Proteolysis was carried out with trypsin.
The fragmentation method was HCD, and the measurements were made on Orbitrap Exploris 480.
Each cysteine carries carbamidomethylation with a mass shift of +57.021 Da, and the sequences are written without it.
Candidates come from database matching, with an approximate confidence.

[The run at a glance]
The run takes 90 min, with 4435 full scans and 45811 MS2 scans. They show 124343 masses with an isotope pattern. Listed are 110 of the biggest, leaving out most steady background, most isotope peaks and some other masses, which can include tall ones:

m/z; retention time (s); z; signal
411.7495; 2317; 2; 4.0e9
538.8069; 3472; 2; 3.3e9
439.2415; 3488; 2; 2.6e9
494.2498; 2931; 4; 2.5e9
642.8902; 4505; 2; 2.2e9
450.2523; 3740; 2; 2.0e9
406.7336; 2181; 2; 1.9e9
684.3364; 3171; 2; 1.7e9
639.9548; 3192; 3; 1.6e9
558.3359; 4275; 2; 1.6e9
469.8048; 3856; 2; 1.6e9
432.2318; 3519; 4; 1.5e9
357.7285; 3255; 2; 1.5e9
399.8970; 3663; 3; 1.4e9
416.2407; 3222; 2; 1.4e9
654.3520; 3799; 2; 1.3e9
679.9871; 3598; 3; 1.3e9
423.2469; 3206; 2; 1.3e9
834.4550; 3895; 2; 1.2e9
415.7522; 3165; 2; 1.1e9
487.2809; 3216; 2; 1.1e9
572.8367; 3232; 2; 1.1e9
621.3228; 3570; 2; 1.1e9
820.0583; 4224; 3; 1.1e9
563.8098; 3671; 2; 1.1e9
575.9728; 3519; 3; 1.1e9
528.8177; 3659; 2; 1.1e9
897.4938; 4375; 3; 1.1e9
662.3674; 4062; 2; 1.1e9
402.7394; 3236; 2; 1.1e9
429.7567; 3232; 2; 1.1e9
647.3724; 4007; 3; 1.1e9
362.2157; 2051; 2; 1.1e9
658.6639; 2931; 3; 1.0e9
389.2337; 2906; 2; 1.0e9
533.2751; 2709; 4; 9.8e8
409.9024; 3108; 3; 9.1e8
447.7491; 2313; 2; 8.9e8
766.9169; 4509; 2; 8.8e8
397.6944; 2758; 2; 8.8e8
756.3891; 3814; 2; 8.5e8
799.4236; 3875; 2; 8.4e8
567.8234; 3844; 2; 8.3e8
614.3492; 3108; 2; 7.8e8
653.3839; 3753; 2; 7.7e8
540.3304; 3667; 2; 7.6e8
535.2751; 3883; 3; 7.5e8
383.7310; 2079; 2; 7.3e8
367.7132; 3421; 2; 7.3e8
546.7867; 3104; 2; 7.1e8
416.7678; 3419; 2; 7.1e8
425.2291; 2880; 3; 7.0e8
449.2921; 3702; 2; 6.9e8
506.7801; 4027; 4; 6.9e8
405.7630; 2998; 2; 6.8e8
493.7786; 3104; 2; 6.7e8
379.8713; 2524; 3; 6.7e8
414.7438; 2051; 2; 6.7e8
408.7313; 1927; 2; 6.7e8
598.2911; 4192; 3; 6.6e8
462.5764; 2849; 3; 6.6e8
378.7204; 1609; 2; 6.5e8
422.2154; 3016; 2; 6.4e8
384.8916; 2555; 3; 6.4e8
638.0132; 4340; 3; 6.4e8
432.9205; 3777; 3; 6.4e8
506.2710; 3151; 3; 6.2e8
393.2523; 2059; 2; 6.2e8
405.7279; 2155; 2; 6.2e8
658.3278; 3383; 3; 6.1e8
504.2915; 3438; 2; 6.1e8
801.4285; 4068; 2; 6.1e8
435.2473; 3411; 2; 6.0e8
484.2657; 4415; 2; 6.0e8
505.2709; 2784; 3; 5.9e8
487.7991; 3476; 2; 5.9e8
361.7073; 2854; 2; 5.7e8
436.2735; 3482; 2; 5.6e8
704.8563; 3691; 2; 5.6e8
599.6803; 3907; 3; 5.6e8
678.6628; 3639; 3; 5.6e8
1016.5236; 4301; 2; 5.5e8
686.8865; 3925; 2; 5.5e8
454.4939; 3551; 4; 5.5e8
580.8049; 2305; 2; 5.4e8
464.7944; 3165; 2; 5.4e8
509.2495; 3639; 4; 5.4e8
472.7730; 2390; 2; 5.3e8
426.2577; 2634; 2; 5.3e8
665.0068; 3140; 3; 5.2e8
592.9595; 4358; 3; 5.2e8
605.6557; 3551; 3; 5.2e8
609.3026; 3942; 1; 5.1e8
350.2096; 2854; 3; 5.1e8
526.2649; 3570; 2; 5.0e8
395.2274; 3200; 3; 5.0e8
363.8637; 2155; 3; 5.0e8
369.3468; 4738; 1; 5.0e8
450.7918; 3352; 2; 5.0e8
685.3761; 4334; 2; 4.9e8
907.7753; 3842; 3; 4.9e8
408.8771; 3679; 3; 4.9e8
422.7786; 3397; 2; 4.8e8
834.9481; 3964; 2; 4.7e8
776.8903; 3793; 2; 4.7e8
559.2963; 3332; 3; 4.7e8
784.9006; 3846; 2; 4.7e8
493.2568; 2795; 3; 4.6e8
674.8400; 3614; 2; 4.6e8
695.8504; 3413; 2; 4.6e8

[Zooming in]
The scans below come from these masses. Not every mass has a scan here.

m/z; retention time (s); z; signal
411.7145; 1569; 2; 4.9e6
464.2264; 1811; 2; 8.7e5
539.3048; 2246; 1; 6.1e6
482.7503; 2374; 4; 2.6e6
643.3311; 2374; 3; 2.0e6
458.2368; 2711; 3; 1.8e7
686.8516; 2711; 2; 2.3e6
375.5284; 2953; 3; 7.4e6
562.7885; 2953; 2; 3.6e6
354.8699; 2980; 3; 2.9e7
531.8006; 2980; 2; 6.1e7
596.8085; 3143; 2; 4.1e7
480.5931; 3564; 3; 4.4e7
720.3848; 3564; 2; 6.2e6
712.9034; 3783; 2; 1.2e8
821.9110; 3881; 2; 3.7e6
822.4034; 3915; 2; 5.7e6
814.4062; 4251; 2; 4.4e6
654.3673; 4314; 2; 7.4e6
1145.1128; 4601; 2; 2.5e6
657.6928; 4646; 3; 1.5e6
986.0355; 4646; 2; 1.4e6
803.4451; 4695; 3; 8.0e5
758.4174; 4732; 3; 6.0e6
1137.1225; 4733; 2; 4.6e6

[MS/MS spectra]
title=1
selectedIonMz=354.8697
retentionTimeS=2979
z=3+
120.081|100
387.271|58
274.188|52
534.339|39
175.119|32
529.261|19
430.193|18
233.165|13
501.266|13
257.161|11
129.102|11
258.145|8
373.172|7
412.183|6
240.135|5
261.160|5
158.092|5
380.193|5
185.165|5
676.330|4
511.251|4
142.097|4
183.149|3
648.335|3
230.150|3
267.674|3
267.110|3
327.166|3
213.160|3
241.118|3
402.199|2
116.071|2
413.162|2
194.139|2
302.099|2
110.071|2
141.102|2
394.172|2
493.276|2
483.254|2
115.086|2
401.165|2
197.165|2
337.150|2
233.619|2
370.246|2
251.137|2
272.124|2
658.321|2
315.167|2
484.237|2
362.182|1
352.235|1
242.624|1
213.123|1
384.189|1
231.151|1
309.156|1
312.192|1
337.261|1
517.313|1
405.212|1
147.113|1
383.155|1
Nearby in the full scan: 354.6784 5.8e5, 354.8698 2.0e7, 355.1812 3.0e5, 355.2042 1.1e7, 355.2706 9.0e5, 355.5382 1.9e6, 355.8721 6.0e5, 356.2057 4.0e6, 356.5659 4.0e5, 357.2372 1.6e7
Proposed peptide: KEDGVFIVR (99%)
Interpreted peaks:
immonium F	120.081
y1-NH3	158.092
y1	175.119
internal-IV-CO	185.165
y3^2	194.139
internal-IV	213.160
a2	230.150
internal-FI-CO	233.165
b2-H2O	240.135
b2-NH3	241.118
y2-NH3	257.161
b2	258.145
internal-FI	261.160
y4^2	267.674
internal-DGV	272.124
y2	274.188
internal-EDG	302.099
y3-NH3	370.246
b3	373.172
y3	387.271
internal-EDGV	401.165
a4	402.199
b4-H2O	412.183
b4-NH3	413.162
b4	430.193
a5	501.266
b5-H2O	511.251
y4-NH3	517.313
b5	529.261
y4	534.339
a6	648.335
b6-H2O	658.321
b6	676.330

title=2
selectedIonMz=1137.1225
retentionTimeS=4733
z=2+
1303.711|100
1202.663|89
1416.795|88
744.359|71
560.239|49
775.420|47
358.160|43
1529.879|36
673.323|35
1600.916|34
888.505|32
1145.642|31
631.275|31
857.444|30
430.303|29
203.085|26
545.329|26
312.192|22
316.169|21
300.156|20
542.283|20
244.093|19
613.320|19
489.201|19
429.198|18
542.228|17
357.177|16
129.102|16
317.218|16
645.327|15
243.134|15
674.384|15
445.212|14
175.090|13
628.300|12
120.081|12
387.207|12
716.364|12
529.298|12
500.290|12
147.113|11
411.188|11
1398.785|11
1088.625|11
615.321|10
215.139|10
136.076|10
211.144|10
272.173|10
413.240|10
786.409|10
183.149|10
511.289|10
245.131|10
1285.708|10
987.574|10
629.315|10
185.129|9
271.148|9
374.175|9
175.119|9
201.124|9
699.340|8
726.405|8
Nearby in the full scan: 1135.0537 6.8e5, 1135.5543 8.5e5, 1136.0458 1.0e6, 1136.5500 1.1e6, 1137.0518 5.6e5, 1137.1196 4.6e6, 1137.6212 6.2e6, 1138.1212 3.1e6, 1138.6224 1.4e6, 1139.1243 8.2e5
Proposed peptide: AMLEDIAILTGGTVITEDLGLK (99%)
Interpreted peaks:
y1-H2O	129.102
y1	147.113
a2	175.090
internal-IA	185.129
internal-TV	201.124
b2	203.085
internal-LT	215.139
internal-LE	243.134
internal-ML	245.131
internal-DIA	300.156
b3	316.169
y3	317.218
internal-LED	358.160
internal-MLE	374.175
internal-DIAI	413.240
internal-EDIA	429.198
y4	430.303
b4	445.212
internal-MLED	489.201
b5-H2O	542.228
y5	545.329
b5	560.239
a6	645.327
b6	673.323
a7	716.364
b7	744.359
y7	775.420
b8	857.444
y8	888.505
y9	987.574
y10	1088.625
y11	1145.642
y12	1202.663
y13-H2O	1285.708
y13	1303.711
y14-H2O	1398.785
y14	1416.795
y15	1529.879
y16	1600.916

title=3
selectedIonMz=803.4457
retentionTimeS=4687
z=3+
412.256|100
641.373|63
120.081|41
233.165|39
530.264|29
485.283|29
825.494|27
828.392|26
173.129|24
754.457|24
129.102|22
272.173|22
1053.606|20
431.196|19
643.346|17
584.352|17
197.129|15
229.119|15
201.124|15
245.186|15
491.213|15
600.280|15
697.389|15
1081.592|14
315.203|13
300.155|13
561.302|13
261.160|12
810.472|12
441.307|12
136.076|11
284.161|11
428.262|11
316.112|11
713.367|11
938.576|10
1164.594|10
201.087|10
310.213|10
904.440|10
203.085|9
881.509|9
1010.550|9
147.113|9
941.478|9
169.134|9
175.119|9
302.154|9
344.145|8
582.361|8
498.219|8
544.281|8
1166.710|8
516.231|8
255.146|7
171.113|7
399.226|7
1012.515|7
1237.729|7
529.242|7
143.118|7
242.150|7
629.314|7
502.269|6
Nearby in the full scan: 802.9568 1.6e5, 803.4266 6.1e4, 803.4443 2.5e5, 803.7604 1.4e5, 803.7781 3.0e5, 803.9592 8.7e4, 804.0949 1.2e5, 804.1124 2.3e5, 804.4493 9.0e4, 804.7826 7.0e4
Proposed peptide: MAVEVIPTGCLAIDIALGVGGVPR (90%)
Interpreted peaks:
y1	175.119
b2	203.085
internal-ALG	242.150
y2-NH3	255.146
y2	272.173
internal-AVE	300.155
b3	302.154
internal-VIP	310.213
internal-AVEV	399.226
y4	428.262
b4	431.196
y5	485.283
a5	502.269
internal-PTGCL	529.242
b5	530.264
y6	584.352
internal-PTGCLA	600.280
y7	641.373
b6	643.346
y8	754.457
y9	825.494
y10	938.576
y11	1053.606
y13	1237.729

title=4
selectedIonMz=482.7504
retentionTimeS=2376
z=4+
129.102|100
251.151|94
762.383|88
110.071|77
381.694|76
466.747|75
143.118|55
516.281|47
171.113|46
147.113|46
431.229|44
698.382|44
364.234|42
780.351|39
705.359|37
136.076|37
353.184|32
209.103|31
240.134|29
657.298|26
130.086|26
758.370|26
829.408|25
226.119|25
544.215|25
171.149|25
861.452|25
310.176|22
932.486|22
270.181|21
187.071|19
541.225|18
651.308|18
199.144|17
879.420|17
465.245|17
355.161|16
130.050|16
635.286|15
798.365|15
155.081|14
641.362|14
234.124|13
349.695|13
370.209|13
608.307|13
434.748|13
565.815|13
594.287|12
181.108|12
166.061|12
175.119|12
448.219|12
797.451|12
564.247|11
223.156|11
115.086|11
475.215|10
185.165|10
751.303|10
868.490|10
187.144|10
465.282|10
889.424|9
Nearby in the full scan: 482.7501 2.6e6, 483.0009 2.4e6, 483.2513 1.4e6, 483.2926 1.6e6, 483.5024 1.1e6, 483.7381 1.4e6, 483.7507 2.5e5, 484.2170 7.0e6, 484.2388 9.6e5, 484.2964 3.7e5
Proposed peptide: EKPQEGEVVAVGPGKM[Oxidation]EK (90%)
Interpreted peaks:
y1-H2O	129.102
y1-NH3	130.086
y1	147.113
b2-H2O	240.134
internal-VVA	270.181
y7-CH4SO^2	349.695
y6^2	353.184
internal-PQE	355.161
y7^2	381.694
y8^2	431.229
y9-CH4SO^2	434.748
b4-H2O	465.245
y9^2	466.747
y10^2	516.281
internal-PQEGE	541.225
y11^2	565.815
b5-H2O	594.287
y5	608.307
y6-CH4SO	641.362
b6-H2O	651.308
y7-CH4SO	698.382
y6	705.359
y7	762.383
b7-H2O	780.351
y8-CH4SO	797.451
b7	798.365
y8	861.452
y9-CH4SO	868.490
b8-H2O	879.420
y9	932.486
Likely also present: HAYGDIYK (2+, m/z 483.74): b2 209.103, y2 310.176, b5 544.215, b6 657.298, y6 758.370, y7 829.408

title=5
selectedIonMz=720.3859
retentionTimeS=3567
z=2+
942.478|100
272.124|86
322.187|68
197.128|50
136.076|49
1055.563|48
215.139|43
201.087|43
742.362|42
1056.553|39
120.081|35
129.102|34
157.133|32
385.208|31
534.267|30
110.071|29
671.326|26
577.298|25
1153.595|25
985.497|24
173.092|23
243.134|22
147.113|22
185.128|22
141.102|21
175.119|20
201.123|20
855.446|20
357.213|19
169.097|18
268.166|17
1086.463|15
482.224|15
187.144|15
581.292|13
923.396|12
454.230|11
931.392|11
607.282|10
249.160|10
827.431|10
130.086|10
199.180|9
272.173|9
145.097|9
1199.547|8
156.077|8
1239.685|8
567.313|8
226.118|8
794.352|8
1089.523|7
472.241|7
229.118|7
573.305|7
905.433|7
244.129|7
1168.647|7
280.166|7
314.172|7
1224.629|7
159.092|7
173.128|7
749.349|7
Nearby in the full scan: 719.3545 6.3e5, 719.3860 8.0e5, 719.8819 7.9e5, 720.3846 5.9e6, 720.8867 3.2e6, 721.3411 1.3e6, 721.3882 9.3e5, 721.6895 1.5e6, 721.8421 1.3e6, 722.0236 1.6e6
Proposed peptide: AEALISIAHPDFR (99%)
Interpreted peaks:
immonium H	110.071
immonium F	120.081
internal-AL-CO	157.133
a2	173.092
internal-IS-CO	173.128
y1	175.119
internal-AL	185.128
b2	201.087
internal-IS	201.123
a3	244.129
b3	272.124
internal-EAL	314.172
y2	322.187
a4	357.213
b4	385.208
y4	534.267
b6-H2O	567.313
y5	671.326
y6	742.362
y7	855.446
y8	942.478
y9	1055.563
y10	1168.647
y11	1239.685

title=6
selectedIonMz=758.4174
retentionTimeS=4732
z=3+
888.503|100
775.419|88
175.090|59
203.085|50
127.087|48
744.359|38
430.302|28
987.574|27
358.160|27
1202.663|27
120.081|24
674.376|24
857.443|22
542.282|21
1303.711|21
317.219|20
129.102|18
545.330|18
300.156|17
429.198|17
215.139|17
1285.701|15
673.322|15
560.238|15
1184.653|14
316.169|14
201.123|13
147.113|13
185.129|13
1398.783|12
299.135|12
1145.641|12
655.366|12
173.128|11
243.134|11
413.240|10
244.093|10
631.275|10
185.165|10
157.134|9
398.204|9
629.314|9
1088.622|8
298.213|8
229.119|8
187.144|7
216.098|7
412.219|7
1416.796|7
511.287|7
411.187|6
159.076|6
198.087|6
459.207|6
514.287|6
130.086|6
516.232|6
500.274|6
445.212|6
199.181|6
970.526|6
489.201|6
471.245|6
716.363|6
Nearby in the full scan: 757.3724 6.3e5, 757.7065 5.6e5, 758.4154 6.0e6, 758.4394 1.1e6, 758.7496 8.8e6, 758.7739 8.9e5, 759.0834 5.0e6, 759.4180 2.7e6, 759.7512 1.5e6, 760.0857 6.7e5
Same neutral mass as scan 2, at another charge and at about the same time. Recurring here: scan 2's y7, y8, y9, y10, y11, y12, y13 and y14.
Proposed peptide: AMLEDIAILTGGTVITEDLGLK (99%)
Interpreted peaks:
y1-H2O	129.102
y1-NH3	130.086
y1	147.113
internal-IA-CO	157.134
internal-TG	159.076
internal-TV-CO	173.128
a2	175.090
internal-IA	185.129
internal-LT-CO	187.144
internal-TGG-H2O	198.087
internal-TV	201.123
b2	203.085
internal-LT	215.139
internal-TGG	216.098
internal-DI	229.119
internal-LE	243.134
internal-IAI	298.213
internal-DIA	300.156
b3	316.169
y3	317.219
internal-LED	358.160
internal-DIAI	413.240
internal-EDIA	429.198
y4	430.302
b4	445.212
internal-ITED	459.207
internal-LEDI	471.245
internal-MLED	489.201
y5	545.330
b5	560.238
b6	673.322
y6	674.376
a7	716.363
b7	744.359
y7	775.419
b8	857.443
y8	888.503
b9	970.526
y9	987.574
y10	1088.622
y11	1145.641
y12-H2O	1184.653
y12	1202.663
y13-H2O	1285.701
y13	1303.711
y14-H2O	1398.783
y14	1416.796

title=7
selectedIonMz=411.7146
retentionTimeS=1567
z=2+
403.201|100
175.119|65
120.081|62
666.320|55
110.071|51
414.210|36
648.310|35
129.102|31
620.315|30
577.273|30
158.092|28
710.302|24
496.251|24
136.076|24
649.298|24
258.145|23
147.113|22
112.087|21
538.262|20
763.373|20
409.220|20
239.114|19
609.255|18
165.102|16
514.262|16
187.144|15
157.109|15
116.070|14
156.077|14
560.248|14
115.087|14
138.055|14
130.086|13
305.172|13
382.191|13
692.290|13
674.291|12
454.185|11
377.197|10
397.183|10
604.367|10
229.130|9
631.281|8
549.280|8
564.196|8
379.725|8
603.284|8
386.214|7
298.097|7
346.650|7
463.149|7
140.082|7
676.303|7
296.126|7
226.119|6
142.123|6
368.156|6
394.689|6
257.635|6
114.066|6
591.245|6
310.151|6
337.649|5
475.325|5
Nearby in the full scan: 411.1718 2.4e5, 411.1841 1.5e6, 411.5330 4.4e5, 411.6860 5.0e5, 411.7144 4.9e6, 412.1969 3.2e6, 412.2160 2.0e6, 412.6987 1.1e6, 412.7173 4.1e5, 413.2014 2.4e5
Proposed peptide: RAGEAYR (85%) / RAGEYAR (10%)
Interpreted peaks for the leading candidate:
immonium R-NH3	112.087
immonium Y	136.076
y1-H2O	157.109
y1-NH3	158.092
y1	175.119
a4	386.214
b4-NH3	397.183
precursor-NH3^2	403.201
y3	409.220
b4	414.210
y4	538.262
y5-H2O	577.273
a6	620.315
b6-NH3	631.281
b6	648.310
y6-NH3	649.298
y6	666.320

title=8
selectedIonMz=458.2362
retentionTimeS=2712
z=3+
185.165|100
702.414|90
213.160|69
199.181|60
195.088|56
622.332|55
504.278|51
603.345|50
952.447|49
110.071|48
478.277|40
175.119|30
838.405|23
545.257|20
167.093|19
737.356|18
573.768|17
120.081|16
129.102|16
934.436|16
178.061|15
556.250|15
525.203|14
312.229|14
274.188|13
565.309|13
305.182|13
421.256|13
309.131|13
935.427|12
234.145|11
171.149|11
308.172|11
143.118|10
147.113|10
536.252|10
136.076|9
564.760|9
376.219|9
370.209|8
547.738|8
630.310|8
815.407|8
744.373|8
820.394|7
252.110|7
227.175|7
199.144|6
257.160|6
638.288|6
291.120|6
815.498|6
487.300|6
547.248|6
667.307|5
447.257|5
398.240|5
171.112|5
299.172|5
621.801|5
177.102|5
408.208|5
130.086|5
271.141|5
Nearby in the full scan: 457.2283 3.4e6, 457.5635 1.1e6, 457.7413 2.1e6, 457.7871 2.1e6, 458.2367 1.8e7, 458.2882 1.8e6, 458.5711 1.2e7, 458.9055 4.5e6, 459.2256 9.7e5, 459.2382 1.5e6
Proposed peptide: LIGHNTDGSGFVR (99%)
Interpreted peaks:
immonium H	110.071
immonium F	120.081
internal-IG-CO	143.118
internal-GH-CO	167.093
internal-IG	171.112
y1	175.119
internal-GH	195.088
a2	199.181
b2	227.175
internal-HN	252.110
y2-NH3	257.160
y2	274.188
internal-IGH	308.172
internal-GHN	309.131
b4	421.256
y4	478.277
y10-H2O^2	536.252
y10^2	545.257
y11-H2O^2	564.760
y5	565.309
y11^2	573.768
y12-NH3^2	621.801
y6	622.332
y12^2	630.310
y7	737.356
y8-H2O	820.394
y8	838.405
b10-H2O	934.436
b10-NH3	935.427
b10	952.447
Likely also present: VIVVGAAASK (2+, m/z 457.79): y1 147.113, b2 213.160, y2 234.145, y3 305.182, b3 312.229, y4 376.219, y5 447.257, y6 504.278, y7 603.345, y8 702.414, y9 815.498

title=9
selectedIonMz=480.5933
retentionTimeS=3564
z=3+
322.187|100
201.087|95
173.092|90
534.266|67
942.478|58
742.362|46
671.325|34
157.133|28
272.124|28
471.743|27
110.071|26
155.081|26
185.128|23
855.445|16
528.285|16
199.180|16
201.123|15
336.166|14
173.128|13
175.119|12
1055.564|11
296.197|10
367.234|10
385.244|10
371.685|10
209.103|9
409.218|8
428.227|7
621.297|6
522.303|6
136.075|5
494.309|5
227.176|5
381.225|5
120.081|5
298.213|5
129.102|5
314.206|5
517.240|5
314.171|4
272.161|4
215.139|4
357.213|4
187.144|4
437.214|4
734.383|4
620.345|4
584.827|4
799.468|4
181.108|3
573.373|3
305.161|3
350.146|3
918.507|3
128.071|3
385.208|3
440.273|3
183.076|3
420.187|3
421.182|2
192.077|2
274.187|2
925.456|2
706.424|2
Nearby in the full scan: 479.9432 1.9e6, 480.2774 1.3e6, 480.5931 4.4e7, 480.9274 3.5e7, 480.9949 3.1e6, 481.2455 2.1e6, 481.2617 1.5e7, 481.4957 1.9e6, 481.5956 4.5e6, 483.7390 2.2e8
The same neutral mass as scan 5, at another charge and at about the same time. Recurring here: scan 5's y1, y2, y4, y5, y6, y7, y8 and y9.
Proposed peptide: AEALISIAHPDFR (99%)
Interpreted peaks:
immonium H	110.071
immonium F	120.081
internal-AL-CO	157.133
a2	173.092
internal-IS-CO	173.128
y1	175.119
internal-AH-CO	181.108
b2-H2O	183.076
internal-AL	185.128
internal-LI-CO	199.180
b2	201.087
internal-IS	201.123
internal-AH	209.103
internal-LI	227.176
b3	272.124
internal-SIA	272.161
internal-LIS-H2O	296.197
internal-ALI	298.213
y2-NH3	305.161
internal-EAL	314.171
internal-LIS	314.206
y2	322.187
y5^2	336.166
internal-HPD	350.146
a4	357.213
y6^2	371.685
b4	385.208
internal-ALIS	385.244
internal-SIAH	409.218
y3-NH3	420.187
internal-AHPD	421.182
y7^2	428.227
y3	437.214
y8^2	471.743
y4-NH3	517.240
y9^2	528.285
y4	534.266
y10^2	584.827
y11^2	620.345
y5	671.325
y6	742.362
y7	855.445
y8-NH3	925.456
y8	942.478
y9	1055.564

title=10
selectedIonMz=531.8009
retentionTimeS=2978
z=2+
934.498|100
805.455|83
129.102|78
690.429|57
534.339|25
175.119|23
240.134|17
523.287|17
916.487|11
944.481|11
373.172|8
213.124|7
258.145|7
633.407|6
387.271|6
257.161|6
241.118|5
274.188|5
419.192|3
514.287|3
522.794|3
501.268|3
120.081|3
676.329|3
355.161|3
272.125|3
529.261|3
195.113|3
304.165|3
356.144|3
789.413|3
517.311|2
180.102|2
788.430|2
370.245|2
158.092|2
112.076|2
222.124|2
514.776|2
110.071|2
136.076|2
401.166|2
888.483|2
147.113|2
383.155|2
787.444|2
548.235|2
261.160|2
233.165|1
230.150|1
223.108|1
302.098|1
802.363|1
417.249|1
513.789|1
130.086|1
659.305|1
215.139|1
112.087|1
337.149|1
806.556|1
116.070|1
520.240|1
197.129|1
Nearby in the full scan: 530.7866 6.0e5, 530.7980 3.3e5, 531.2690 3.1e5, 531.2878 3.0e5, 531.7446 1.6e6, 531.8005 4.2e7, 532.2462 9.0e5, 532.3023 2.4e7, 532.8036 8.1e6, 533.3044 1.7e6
The same neutral mass as scan 1, in a different charge state and at about the same time. The peaks in common include scan 1's b2, b3, b5, b6, y1, y2, y3 and y4.
Proposed peptide: KEDGVFIVR (99%)
Interpreted peaks:
immonium R-NH3	112.087
immonium F	120.081
y1-NH3	158.092
y1	175.119
a2	230.150
internal-FI-CO	233.165
b2-H2O	240.134
b2-NH3	241.118
y2-NH3	257.161
b2	258.145
internal-FI	261.160
internal-DGV	272.125
y2	274.188
internal-EDG	302.098
internal-GVF	304.165
b3-H2O	355.161
b3-NH3	356.144
y3-NH3	370.245
b3	373.172
y3	387.271
internal-EDGV	401.166
internal-GVFI	417.249
internal-DGVF	419.192
a5	501.268
y4-NH3	517.311
precursor-H2O^2	522.794
precursor-NH3^2	523.287
b5	529.261
y4	534.339
y5	633.407
b6-NH3	659.305
b6	676.329
y6	690.429
y7-H2O	787.444
y7-NH3	788.430
b7	789.413
y7	805.455
b8	888.483
y8-H2O	916.487
y8	934.498

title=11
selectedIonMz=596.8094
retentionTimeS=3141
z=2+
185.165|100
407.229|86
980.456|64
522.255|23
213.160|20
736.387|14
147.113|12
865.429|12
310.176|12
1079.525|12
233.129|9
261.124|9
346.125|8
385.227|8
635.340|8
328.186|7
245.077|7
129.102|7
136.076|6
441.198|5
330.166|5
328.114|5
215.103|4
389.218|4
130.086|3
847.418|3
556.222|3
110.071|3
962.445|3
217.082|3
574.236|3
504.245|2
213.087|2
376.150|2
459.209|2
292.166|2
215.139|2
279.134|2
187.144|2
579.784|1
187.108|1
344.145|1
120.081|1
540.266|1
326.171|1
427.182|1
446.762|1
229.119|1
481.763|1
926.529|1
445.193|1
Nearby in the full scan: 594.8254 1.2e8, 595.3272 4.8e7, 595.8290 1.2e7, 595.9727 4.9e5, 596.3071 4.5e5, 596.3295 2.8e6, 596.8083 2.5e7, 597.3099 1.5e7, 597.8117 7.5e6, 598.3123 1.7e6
Proposed peptide: LVDETIDPYK (99%)
Interpreted peaks:
y1-H2O	129.102
y1-NH3	130.086
immonium Y	136.076
y1	147.113
a2	185.165
internal-VD-CO	187.108
internal-TI-CO	187.144
internal-DP	213.087
b2	213.160
internal-VD	215.103
internal-TI	215.139
internal-DE-CO	217.082
internal-ID	229.119
internal-PY-CO	233.129
internal-DE	245.077
internal-PY	261.124
y2-H2O	292.166
y2	310.176
internal-IDP	326.171
internal-DET-H2O	328.114
b3	328.186
internal-TID	330.166
internal-VDE	344.145
internal-DET	346.125
internal-DPY	376.150
y3-H2O	389.218
y3	407.229
internal-VDET	445.193
internal-DETI	459.209
y4-H2O	504.245
y4	522.255
y9^2	540.266
y5	635.340
y6	736.387
y7-H2O	847.418
y7	865.429
y8-H2O	962.445
y8	980.456
y9	1079.525

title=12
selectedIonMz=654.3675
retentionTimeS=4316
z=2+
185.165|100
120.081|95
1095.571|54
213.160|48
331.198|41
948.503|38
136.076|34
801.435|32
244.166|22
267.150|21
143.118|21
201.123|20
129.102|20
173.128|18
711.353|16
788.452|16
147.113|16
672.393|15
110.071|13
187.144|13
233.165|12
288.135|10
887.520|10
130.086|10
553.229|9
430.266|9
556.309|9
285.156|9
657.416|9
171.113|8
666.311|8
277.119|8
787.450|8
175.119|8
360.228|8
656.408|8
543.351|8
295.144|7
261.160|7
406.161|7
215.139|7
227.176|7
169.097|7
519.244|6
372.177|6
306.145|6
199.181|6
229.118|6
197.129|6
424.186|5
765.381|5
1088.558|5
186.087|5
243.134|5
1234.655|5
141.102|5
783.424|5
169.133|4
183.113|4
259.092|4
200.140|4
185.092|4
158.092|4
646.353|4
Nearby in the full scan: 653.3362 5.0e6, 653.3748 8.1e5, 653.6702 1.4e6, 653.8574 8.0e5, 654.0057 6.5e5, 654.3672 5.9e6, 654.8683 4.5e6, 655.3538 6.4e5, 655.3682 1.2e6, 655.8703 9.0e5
Proposed peptide: VIFFEELVSPK (99%)
Interpreted peaks:
immonium F	120.081
y1-H2O	129.102
y1-NH3	130.086
y1	147.113
internal-SP	185.092
a2	185.165
b2	213.160
internal-EL-CO	215.139
internal-IF-CO	233.165
internal-EL	243.134
y2	244.166
internal-EE	259.092
internal-IF	261.160
internal-FF-CO	267.150
internal-FE	277.119
internal-FF	295.144
y3	331.198
b3	360.228
internal-EEL	372.177
internal-FEE	406.161
internal-FFE	424.186
y4	430.266
internal-FEEL	519.244
y5	543.351
internal-FFEE	553.229
y6	672.393
b6	765.381
y7-H2O	783.424
y7	801.435
y8	948.503
y9	1095.571

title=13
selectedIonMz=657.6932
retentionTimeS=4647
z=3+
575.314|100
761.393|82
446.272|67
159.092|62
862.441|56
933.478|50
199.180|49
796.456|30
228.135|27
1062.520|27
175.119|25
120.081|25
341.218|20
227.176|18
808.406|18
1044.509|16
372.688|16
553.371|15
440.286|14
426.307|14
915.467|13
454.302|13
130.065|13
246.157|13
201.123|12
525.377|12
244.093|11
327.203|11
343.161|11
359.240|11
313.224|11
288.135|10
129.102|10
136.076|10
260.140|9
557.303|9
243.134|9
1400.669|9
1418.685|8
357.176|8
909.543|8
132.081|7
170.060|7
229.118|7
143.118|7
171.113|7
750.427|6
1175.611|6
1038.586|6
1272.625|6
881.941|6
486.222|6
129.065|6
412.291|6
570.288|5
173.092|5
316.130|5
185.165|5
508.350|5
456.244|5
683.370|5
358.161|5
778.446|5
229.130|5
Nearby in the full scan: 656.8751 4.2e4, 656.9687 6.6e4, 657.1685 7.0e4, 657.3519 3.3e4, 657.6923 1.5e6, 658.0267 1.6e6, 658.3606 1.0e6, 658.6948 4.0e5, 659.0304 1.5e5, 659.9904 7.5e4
Proposed peptide: LLGGLVGADLEATWESIAR (99%)
Interpreted peaks:
internal-GA	129.065
internal-LG-CO	143.118
immonium W	159.092
internal-LG	171.113
internal-AT	173.092
y1	175.119
a2	199.180
internal-SI	201.123
b2	227.176
internal-LGG	228.135
internal-DL	229.118
y2-NH3	229.130
internal-LE	243.134
internal-GAD	244.093
y2	246.157
internal-TW-CO	260.140
internal-TW	288.135
a4	313.224
internal-WE	316.130
internal-GGLV	327.203
b4	341.218
internal-VGAD	343.161
internal-GADL	357.176
internal-DLE	358.161
y3	359.240
y6-NH3^2	372.688
a5	426.307
y4	446.272
b5	454.302
a6	525.377
b6	553.371
y5-H2O	557.303
y5	575.314
y6	761.393
b9-H2O	778.446
b9	796.456
y7	862.441
b10	909.543
y8-H2O	915.467
y8	933.478
b11	1038.586
y9-H2O	1044.509
y9	1062.520
y10	1175.611
y11-H2O	1272.625
y13-H2O	1400.669
y13	1418.685

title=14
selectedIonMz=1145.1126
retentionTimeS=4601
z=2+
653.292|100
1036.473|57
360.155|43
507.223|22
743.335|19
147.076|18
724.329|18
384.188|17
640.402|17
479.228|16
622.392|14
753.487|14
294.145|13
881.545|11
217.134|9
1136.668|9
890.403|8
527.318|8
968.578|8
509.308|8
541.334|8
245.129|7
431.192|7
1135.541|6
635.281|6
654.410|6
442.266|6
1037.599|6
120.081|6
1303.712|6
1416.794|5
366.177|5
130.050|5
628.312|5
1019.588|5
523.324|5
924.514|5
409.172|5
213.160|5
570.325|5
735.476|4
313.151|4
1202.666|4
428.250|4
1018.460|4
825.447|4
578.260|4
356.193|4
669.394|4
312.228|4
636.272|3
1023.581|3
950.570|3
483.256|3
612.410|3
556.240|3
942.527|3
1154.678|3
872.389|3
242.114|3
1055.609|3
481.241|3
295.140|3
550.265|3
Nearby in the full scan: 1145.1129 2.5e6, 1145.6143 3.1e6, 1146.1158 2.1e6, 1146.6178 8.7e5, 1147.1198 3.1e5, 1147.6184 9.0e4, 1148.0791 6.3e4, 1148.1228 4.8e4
Compared with scan 2, this peptide measures about 15.98 Da heavier. The peaks in common include scan 2's y12, y13 and y14.
Proposed peptide: AM[Oxidation]LEDIAILTGGTVITEDLGLK (60%)
Interpreted peaks:
y5-H2O	527.318
y12	1202.666
y13	1303.712
y14	1416.794

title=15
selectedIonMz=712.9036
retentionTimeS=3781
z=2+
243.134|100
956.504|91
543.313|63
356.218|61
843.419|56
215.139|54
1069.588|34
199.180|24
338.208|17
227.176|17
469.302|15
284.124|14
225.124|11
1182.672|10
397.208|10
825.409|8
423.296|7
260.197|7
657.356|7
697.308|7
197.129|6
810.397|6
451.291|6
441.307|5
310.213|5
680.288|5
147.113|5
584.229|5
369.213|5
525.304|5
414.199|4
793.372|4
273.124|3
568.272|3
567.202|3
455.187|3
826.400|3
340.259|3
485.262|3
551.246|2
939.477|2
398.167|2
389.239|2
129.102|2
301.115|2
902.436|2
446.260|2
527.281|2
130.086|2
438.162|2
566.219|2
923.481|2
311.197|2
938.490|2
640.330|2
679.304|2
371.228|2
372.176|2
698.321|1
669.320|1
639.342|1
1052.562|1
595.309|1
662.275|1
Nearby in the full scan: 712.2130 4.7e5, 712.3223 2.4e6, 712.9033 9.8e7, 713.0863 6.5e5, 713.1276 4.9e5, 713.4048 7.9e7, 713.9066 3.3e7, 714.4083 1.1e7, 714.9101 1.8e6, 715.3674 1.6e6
Proposed peptide: ELLIIEGNPGEIK (99%)
Interpreted peaks:
y1-H2O	129.102
y1-NH3	130.086
y1	147.113
internal-LL-CO	199.180
a2	215.139
b2-H2O	225.124
internal-LL	227.176
b2	243.134
y2	260.197
internal-PGE	284.124
internal-EGN	301.115
b3-H2O	338.208
internal-LLI	340.259
b3	356.218
y3-H2O	371.228
y3	389.239
internal-PGEI	397.208
internal-EGNP	398.167
internal-IEGN	414.199
a4	441.307
y4	446.260
b4-H2O	451.291
b4	469.302
y5-H2O	525.304
y5	543.313
y6-H2O	639.342
y6-NH3	640.330
y6	657.356
y8-H2O	825.409
y8-NH3	826.400
y8	843.419
y9-H2O	938.490
y9-NH3	939.477
y9	956.504
y10-NH3	1052.562
y10	1069.588
y11	1182.672

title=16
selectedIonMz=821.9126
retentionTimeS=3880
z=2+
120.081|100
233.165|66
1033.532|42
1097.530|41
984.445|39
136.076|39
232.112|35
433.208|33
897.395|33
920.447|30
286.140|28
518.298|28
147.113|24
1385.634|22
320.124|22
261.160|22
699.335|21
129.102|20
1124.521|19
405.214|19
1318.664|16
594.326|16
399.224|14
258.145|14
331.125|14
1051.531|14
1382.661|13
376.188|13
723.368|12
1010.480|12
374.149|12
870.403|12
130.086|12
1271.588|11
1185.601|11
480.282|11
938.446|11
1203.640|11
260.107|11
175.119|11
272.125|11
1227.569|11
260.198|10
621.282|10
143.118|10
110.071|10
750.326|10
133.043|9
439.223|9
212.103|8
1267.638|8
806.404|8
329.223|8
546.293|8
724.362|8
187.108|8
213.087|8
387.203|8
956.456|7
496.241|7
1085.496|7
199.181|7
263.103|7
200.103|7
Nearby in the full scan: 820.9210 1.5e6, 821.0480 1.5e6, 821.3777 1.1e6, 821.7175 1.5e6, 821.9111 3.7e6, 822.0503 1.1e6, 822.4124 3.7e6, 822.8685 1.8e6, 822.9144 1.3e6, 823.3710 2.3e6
Proposed peptide: LFDGIINM[Oxidation]ENGYIK (99%)
Interpreted peaks:
immonium F	120.081
y1-H2O	129.102
y1-NH3	130.086
immonium Y	136.076
y1	147.113
a2	233.165
y2	260.198
b2	261.160
internal-FD	263.103
internal-DGI	286.140
internal-FDG	320.124
b3	376.188
internal-DGII	399.224
a4	405.214
b4	433.208
y4	480.282
a5	518.298
b5	546.293
y5	594.326
y6	723.368
y7-CH4SO	806.404
y7	870.403
b8	920.447
y8	984.445
y9-CH4SO	1033.532
y9	1097.530
y11-CH4SO	1203.640
y11	1267.638
y12-CH4SO	1318.664
y12	1382.661

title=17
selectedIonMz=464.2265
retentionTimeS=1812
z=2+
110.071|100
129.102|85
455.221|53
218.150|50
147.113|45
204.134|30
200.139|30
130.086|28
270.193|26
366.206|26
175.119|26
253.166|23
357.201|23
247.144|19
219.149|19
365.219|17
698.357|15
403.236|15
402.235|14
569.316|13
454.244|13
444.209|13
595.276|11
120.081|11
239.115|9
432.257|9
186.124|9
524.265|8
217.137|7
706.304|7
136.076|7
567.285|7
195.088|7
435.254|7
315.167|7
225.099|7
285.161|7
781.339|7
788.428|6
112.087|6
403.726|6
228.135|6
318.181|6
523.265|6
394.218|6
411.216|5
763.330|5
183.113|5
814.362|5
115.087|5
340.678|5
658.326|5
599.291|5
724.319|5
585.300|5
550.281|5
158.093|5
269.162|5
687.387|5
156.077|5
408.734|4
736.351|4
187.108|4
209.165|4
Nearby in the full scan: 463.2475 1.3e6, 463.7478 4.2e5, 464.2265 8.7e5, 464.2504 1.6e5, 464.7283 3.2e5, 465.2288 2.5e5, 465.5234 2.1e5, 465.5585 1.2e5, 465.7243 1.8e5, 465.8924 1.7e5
Proposed peptide: no peptide assigned

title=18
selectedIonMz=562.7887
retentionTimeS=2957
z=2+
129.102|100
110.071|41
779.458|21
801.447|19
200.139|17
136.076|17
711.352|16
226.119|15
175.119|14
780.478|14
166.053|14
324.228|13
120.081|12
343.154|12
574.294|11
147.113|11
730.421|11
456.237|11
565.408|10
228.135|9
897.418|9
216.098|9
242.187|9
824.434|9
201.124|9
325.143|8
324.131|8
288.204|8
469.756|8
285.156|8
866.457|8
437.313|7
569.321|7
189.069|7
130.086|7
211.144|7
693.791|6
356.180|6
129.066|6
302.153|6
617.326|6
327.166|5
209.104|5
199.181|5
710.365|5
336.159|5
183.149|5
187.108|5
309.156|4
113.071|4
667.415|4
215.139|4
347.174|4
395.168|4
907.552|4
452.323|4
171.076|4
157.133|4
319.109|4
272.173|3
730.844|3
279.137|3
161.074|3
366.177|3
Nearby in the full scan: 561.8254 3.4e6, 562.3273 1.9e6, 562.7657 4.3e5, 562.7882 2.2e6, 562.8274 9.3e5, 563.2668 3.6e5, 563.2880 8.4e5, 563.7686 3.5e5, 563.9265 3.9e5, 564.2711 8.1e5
Proposed peptide: DAHALEEAIR (85%)
Interpreted peaks:
immonium H	110.071
y1	175.119
y2	288.204
b3	324.131
b4	395.168
y8^2	469.756
y5	617.326
y7	801.447

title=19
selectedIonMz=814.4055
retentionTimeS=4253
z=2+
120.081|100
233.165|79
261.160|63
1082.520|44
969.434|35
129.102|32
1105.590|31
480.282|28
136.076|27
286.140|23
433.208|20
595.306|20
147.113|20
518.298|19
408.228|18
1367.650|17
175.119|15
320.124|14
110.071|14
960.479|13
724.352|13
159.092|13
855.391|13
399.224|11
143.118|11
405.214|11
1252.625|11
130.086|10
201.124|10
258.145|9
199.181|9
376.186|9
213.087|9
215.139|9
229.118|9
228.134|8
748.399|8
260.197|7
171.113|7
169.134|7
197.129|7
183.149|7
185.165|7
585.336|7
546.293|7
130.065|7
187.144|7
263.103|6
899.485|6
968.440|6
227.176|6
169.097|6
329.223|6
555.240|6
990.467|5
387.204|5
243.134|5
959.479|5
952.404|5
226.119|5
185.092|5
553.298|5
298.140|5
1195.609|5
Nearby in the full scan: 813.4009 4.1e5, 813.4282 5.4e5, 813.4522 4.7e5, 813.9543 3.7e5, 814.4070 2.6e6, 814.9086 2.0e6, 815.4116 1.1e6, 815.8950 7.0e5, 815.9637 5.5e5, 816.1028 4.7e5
Against scan 16, this peptide measures about 15.01 Da lighter. The peaks in common include scan 16's b2, b3, b4, b5, y1, y2 and y4. Moved by the same mass: that scan's y7 to 855.391, y8 to 969.434, y9 to 1082.520, y11 to 1252.625, y12 to 1367.650.
Proposed peptide: LFDGIINMEN[Deamidated]GYIK (99%)
Interpreted peaks:
immonium F	120.081
y1-H2O	129.102
y1-NH3	130.086
immonium Y	136.076
internal-GI-CO	143.118
y1	147.113
internal-GI	171.113
internal-II-CO	199.181
internal-II	227.176
internal-IN	228.134
a2	233.165
y2	260.197
b2	261.160
internal-FD	263.103
internal-DGI	286.140
internal-FDG	320.124
b3	376.186
internal-DGII	399.224
a4	405.214
b4	433.208
y4	480.282
a5	518.298
b5	546.293
y5	595.306
y6	724.352
y7	855.391
y8-NH3	952.404
y8	969.434
y9	1082.520
y10	1195.609
y11	1252.625
y12	1367.650

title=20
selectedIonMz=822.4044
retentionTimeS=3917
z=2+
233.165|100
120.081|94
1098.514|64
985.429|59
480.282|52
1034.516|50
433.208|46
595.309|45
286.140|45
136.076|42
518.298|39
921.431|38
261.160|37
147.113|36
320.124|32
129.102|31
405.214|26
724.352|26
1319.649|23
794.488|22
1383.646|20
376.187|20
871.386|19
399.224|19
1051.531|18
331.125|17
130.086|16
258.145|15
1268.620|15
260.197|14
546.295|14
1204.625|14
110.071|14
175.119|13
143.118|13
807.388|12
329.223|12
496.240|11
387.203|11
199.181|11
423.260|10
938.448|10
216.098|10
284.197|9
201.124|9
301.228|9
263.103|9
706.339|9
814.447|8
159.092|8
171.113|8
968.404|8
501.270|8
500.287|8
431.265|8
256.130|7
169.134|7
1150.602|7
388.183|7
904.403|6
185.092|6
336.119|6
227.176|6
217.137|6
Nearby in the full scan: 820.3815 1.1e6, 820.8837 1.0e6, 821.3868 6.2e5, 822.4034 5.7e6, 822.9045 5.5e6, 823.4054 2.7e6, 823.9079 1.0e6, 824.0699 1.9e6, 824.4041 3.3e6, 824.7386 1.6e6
Compared with scan 16, the neutral mass is about 0.98 Da heavier. Recurring here: that scan's b2, b3, b4, b5, y1, y2 and y4. Shifted by that mass: scan 16's y5 to 595.309, y6 to 724.352, y7 to 871.386, y8 to 985.429, y9 to 1098.514.
Proposed peptide: LFDGIINM[Oxidation]EN[Deamidated]GYIK (99%)
Interpreted peaks:
immonium F	120.081
y1-H2O	129.102
y1-NH3	130.086
immonium Y	136.076
internal-GI-CO	143.118
y1	147.113
internal-GI	171.113
internal-II-CO	199.181
internal-II	227.176
a2	233.165
y2	260.197
b2	261.160
internal-FD	263.103
internal-GII	284.197
internal-DGI	286.140
internal-FDG	320.124
internal-N[Deamidated]GY	336.119
b3	376.187
internal-DGII	399.224
a4	405.214
y3	423.260
b4	433.208
y4	480.282
a5	518.298
b5	546.295
y5	595.309
y6-H2O	706.339
y6	724.352
y7-CH4SO	807.388
y7	871.386
y8-CH4SO	921.431
y8-NH3	968.404
y8	985.429
y9-CH4SO	1034.516
y9	1098.514
y11-CH4SO	1204.625
y11	1268.620
y12-CH4SO	1319.649
y12	1383.646

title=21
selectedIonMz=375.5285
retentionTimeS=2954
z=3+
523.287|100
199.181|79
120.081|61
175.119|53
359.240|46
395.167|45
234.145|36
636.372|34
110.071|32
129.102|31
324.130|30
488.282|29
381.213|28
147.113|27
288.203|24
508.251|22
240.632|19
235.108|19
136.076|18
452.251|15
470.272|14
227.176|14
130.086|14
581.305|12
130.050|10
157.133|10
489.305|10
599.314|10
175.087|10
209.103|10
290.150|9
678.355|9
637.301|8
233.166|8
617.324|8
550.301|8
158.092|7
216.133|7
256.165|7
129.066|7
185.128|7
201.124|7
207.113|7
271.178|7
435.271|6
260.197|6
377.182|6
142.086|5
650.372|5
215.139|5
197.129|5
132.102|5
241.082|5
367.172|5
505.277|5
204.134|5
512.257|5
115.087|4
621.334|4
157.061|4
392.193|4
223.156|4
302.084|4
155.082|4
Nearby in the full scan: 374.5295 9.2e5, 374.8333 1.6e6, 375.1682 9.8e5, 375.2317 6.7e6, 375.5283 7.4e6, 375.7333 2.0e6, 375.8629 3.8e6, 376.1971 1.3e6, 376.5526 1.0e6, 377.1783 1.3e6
Same neutral mass as scan 18, in a different charge state and at about the same time. The peaks in common include that scan's b3, b4, y1, y2 and y5.
Proposed peptide: DAHALEEAIR (99%)
Interpreted peaks:
immonium H	110.071
y1-NH3	158.092
y1	175.119
y2-NH3	271.178
y2	288.203
b3	324.130
y3	359.240
a4	367.172
b4	395.167
y4-H2O	470.272
y4	488.282
y9^2	505.277
b5	508.251
y5-H2O	599.314
y5	617.324

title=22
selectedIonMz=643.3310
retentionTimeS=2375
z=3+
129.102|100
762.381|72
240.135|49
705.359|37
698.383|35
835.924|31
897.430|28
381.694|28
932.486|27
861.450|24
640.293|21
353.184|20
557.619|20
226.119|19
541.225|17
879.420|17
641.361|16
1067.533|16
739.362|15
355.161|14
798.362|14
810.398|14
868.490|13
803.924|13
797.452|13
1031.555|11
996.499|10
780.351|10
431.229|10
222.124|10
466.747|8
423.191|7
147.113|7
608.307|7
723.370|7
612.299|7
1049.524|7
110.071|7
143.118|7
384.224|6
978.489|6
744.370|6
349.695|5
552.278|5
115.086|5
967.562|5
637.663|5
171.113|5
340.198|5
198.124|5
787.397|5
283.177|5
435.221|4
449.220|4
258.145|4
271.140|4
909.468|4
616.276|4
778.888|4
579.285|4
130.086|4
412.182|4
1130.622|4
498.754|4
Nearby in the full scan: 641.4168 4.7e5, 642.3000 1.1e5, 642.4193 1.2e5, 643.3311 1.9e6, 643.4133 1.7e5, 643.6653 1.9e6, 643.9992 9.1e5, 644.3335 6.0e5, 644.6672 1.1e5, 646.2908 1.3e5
Same neutral mass as scan 4, at another charge and at about the same time. The peaks in common include that scan's y6, y6^2, y7, y7^2, y8, y8^2, y9 and y9^2.
Proposed peptide: EKPQEGEVVAVGPGKM[Oxidation]EK (99%)
Interpreted peaks:
y1-H2O	129.102
y1-NH3	130.086
internal-VA-CO	143.118
y1	147.113
internal-VA	171.113
internal-PQ-CO	198.124
internal-PQ	226.119
b2-H2O	240.135
b2	258.145
internal-PGK	283.177
internal-GPGK	340.198
y7-CH4SO^2	349.695
y6^2	353.184
internal-PQE	355.161
y7^2	381.694
internal-PQEG	412.182
y3	423.191
y8^2	431.229
b8^2	449.220
y9^2	466.747
b9^2	498.754
internal-PQEGE	541.225
y16^3	557.619
y5	608.307
b5	612.299
internal-PQEGEV	640.293
y6-CH4SO	641.361
y7-CH4SO	698.383
y6	705.359
y14^2	723.370
y7-H2O	744.370
y7	762.381
y15-NH3^2	778.888
b7-H2O	780.351
y15^2	787.397
y8-CH4SO	797.452
b7	798.362
y16-CH4SO^2	803.924
y16^2	835.924
y8	861.450
y9-CH4SO	868.490
b8-H2O	879.420
b8	897.430
y9	932.486
y10-CH4SO	967.562
b9-H2O	978.489
b9	996.499
y10	1031.555
b10-H2O	1049.524
b10	1067.533
y11	1130.622

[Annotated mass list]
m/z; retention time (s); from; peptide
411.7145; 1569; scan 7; RAGEAYR
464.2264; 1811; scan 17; unassigned
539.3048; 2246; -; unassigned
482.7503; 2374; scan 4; EKPQEGEVVAVGPGKM[Oxidation]EK
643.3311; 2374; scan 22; EKPQEGEVVAVGPGKM[Oxidation]EK
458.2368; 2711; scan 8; LIGHNTDGSGFVR
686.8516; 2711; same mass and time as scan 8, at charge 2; LIGHNTDGSGFVR
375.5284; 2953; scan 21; DAHALEEAIR
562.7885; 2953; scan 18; DAHALEEAIR
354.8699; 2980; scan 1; KEDGVFIVR
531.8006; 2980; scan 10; KEDGVFIVR
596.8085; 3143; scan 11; LVDETIDPYK
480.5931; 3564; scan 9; AEALISIAHPDFR
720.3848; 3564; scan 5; AEALISIAHPDFR
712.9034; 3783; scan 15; ELLIIEGNPGEIK
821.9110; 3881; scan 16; LFDGIINM[Oxidation]ENGYIK
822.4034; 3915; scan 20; LFDGIINM[Oxidation]EN[Deamidated]GYIK
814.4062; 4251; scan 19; LFDGIINMEN[Deamidated]GYIK
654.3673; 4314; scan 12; VIFFEELVSPK
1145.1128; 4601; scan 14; AM[Oxidation]LEDIAILTGGTVITEDLGLK (uncertain)
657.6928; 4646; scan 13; LLGGLVGADLEATWESIAR
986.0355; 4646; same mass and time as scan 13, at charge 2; LLGGLVGADLEATWESIAR
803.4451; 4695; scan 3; MAVEVIPTGCLAIDIALGVGGVPR
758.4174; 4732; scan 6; AMLEDIAILTGGTVITEDLGLK
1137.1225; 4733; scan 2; AMLEDIAILTGGTVITEDLGLK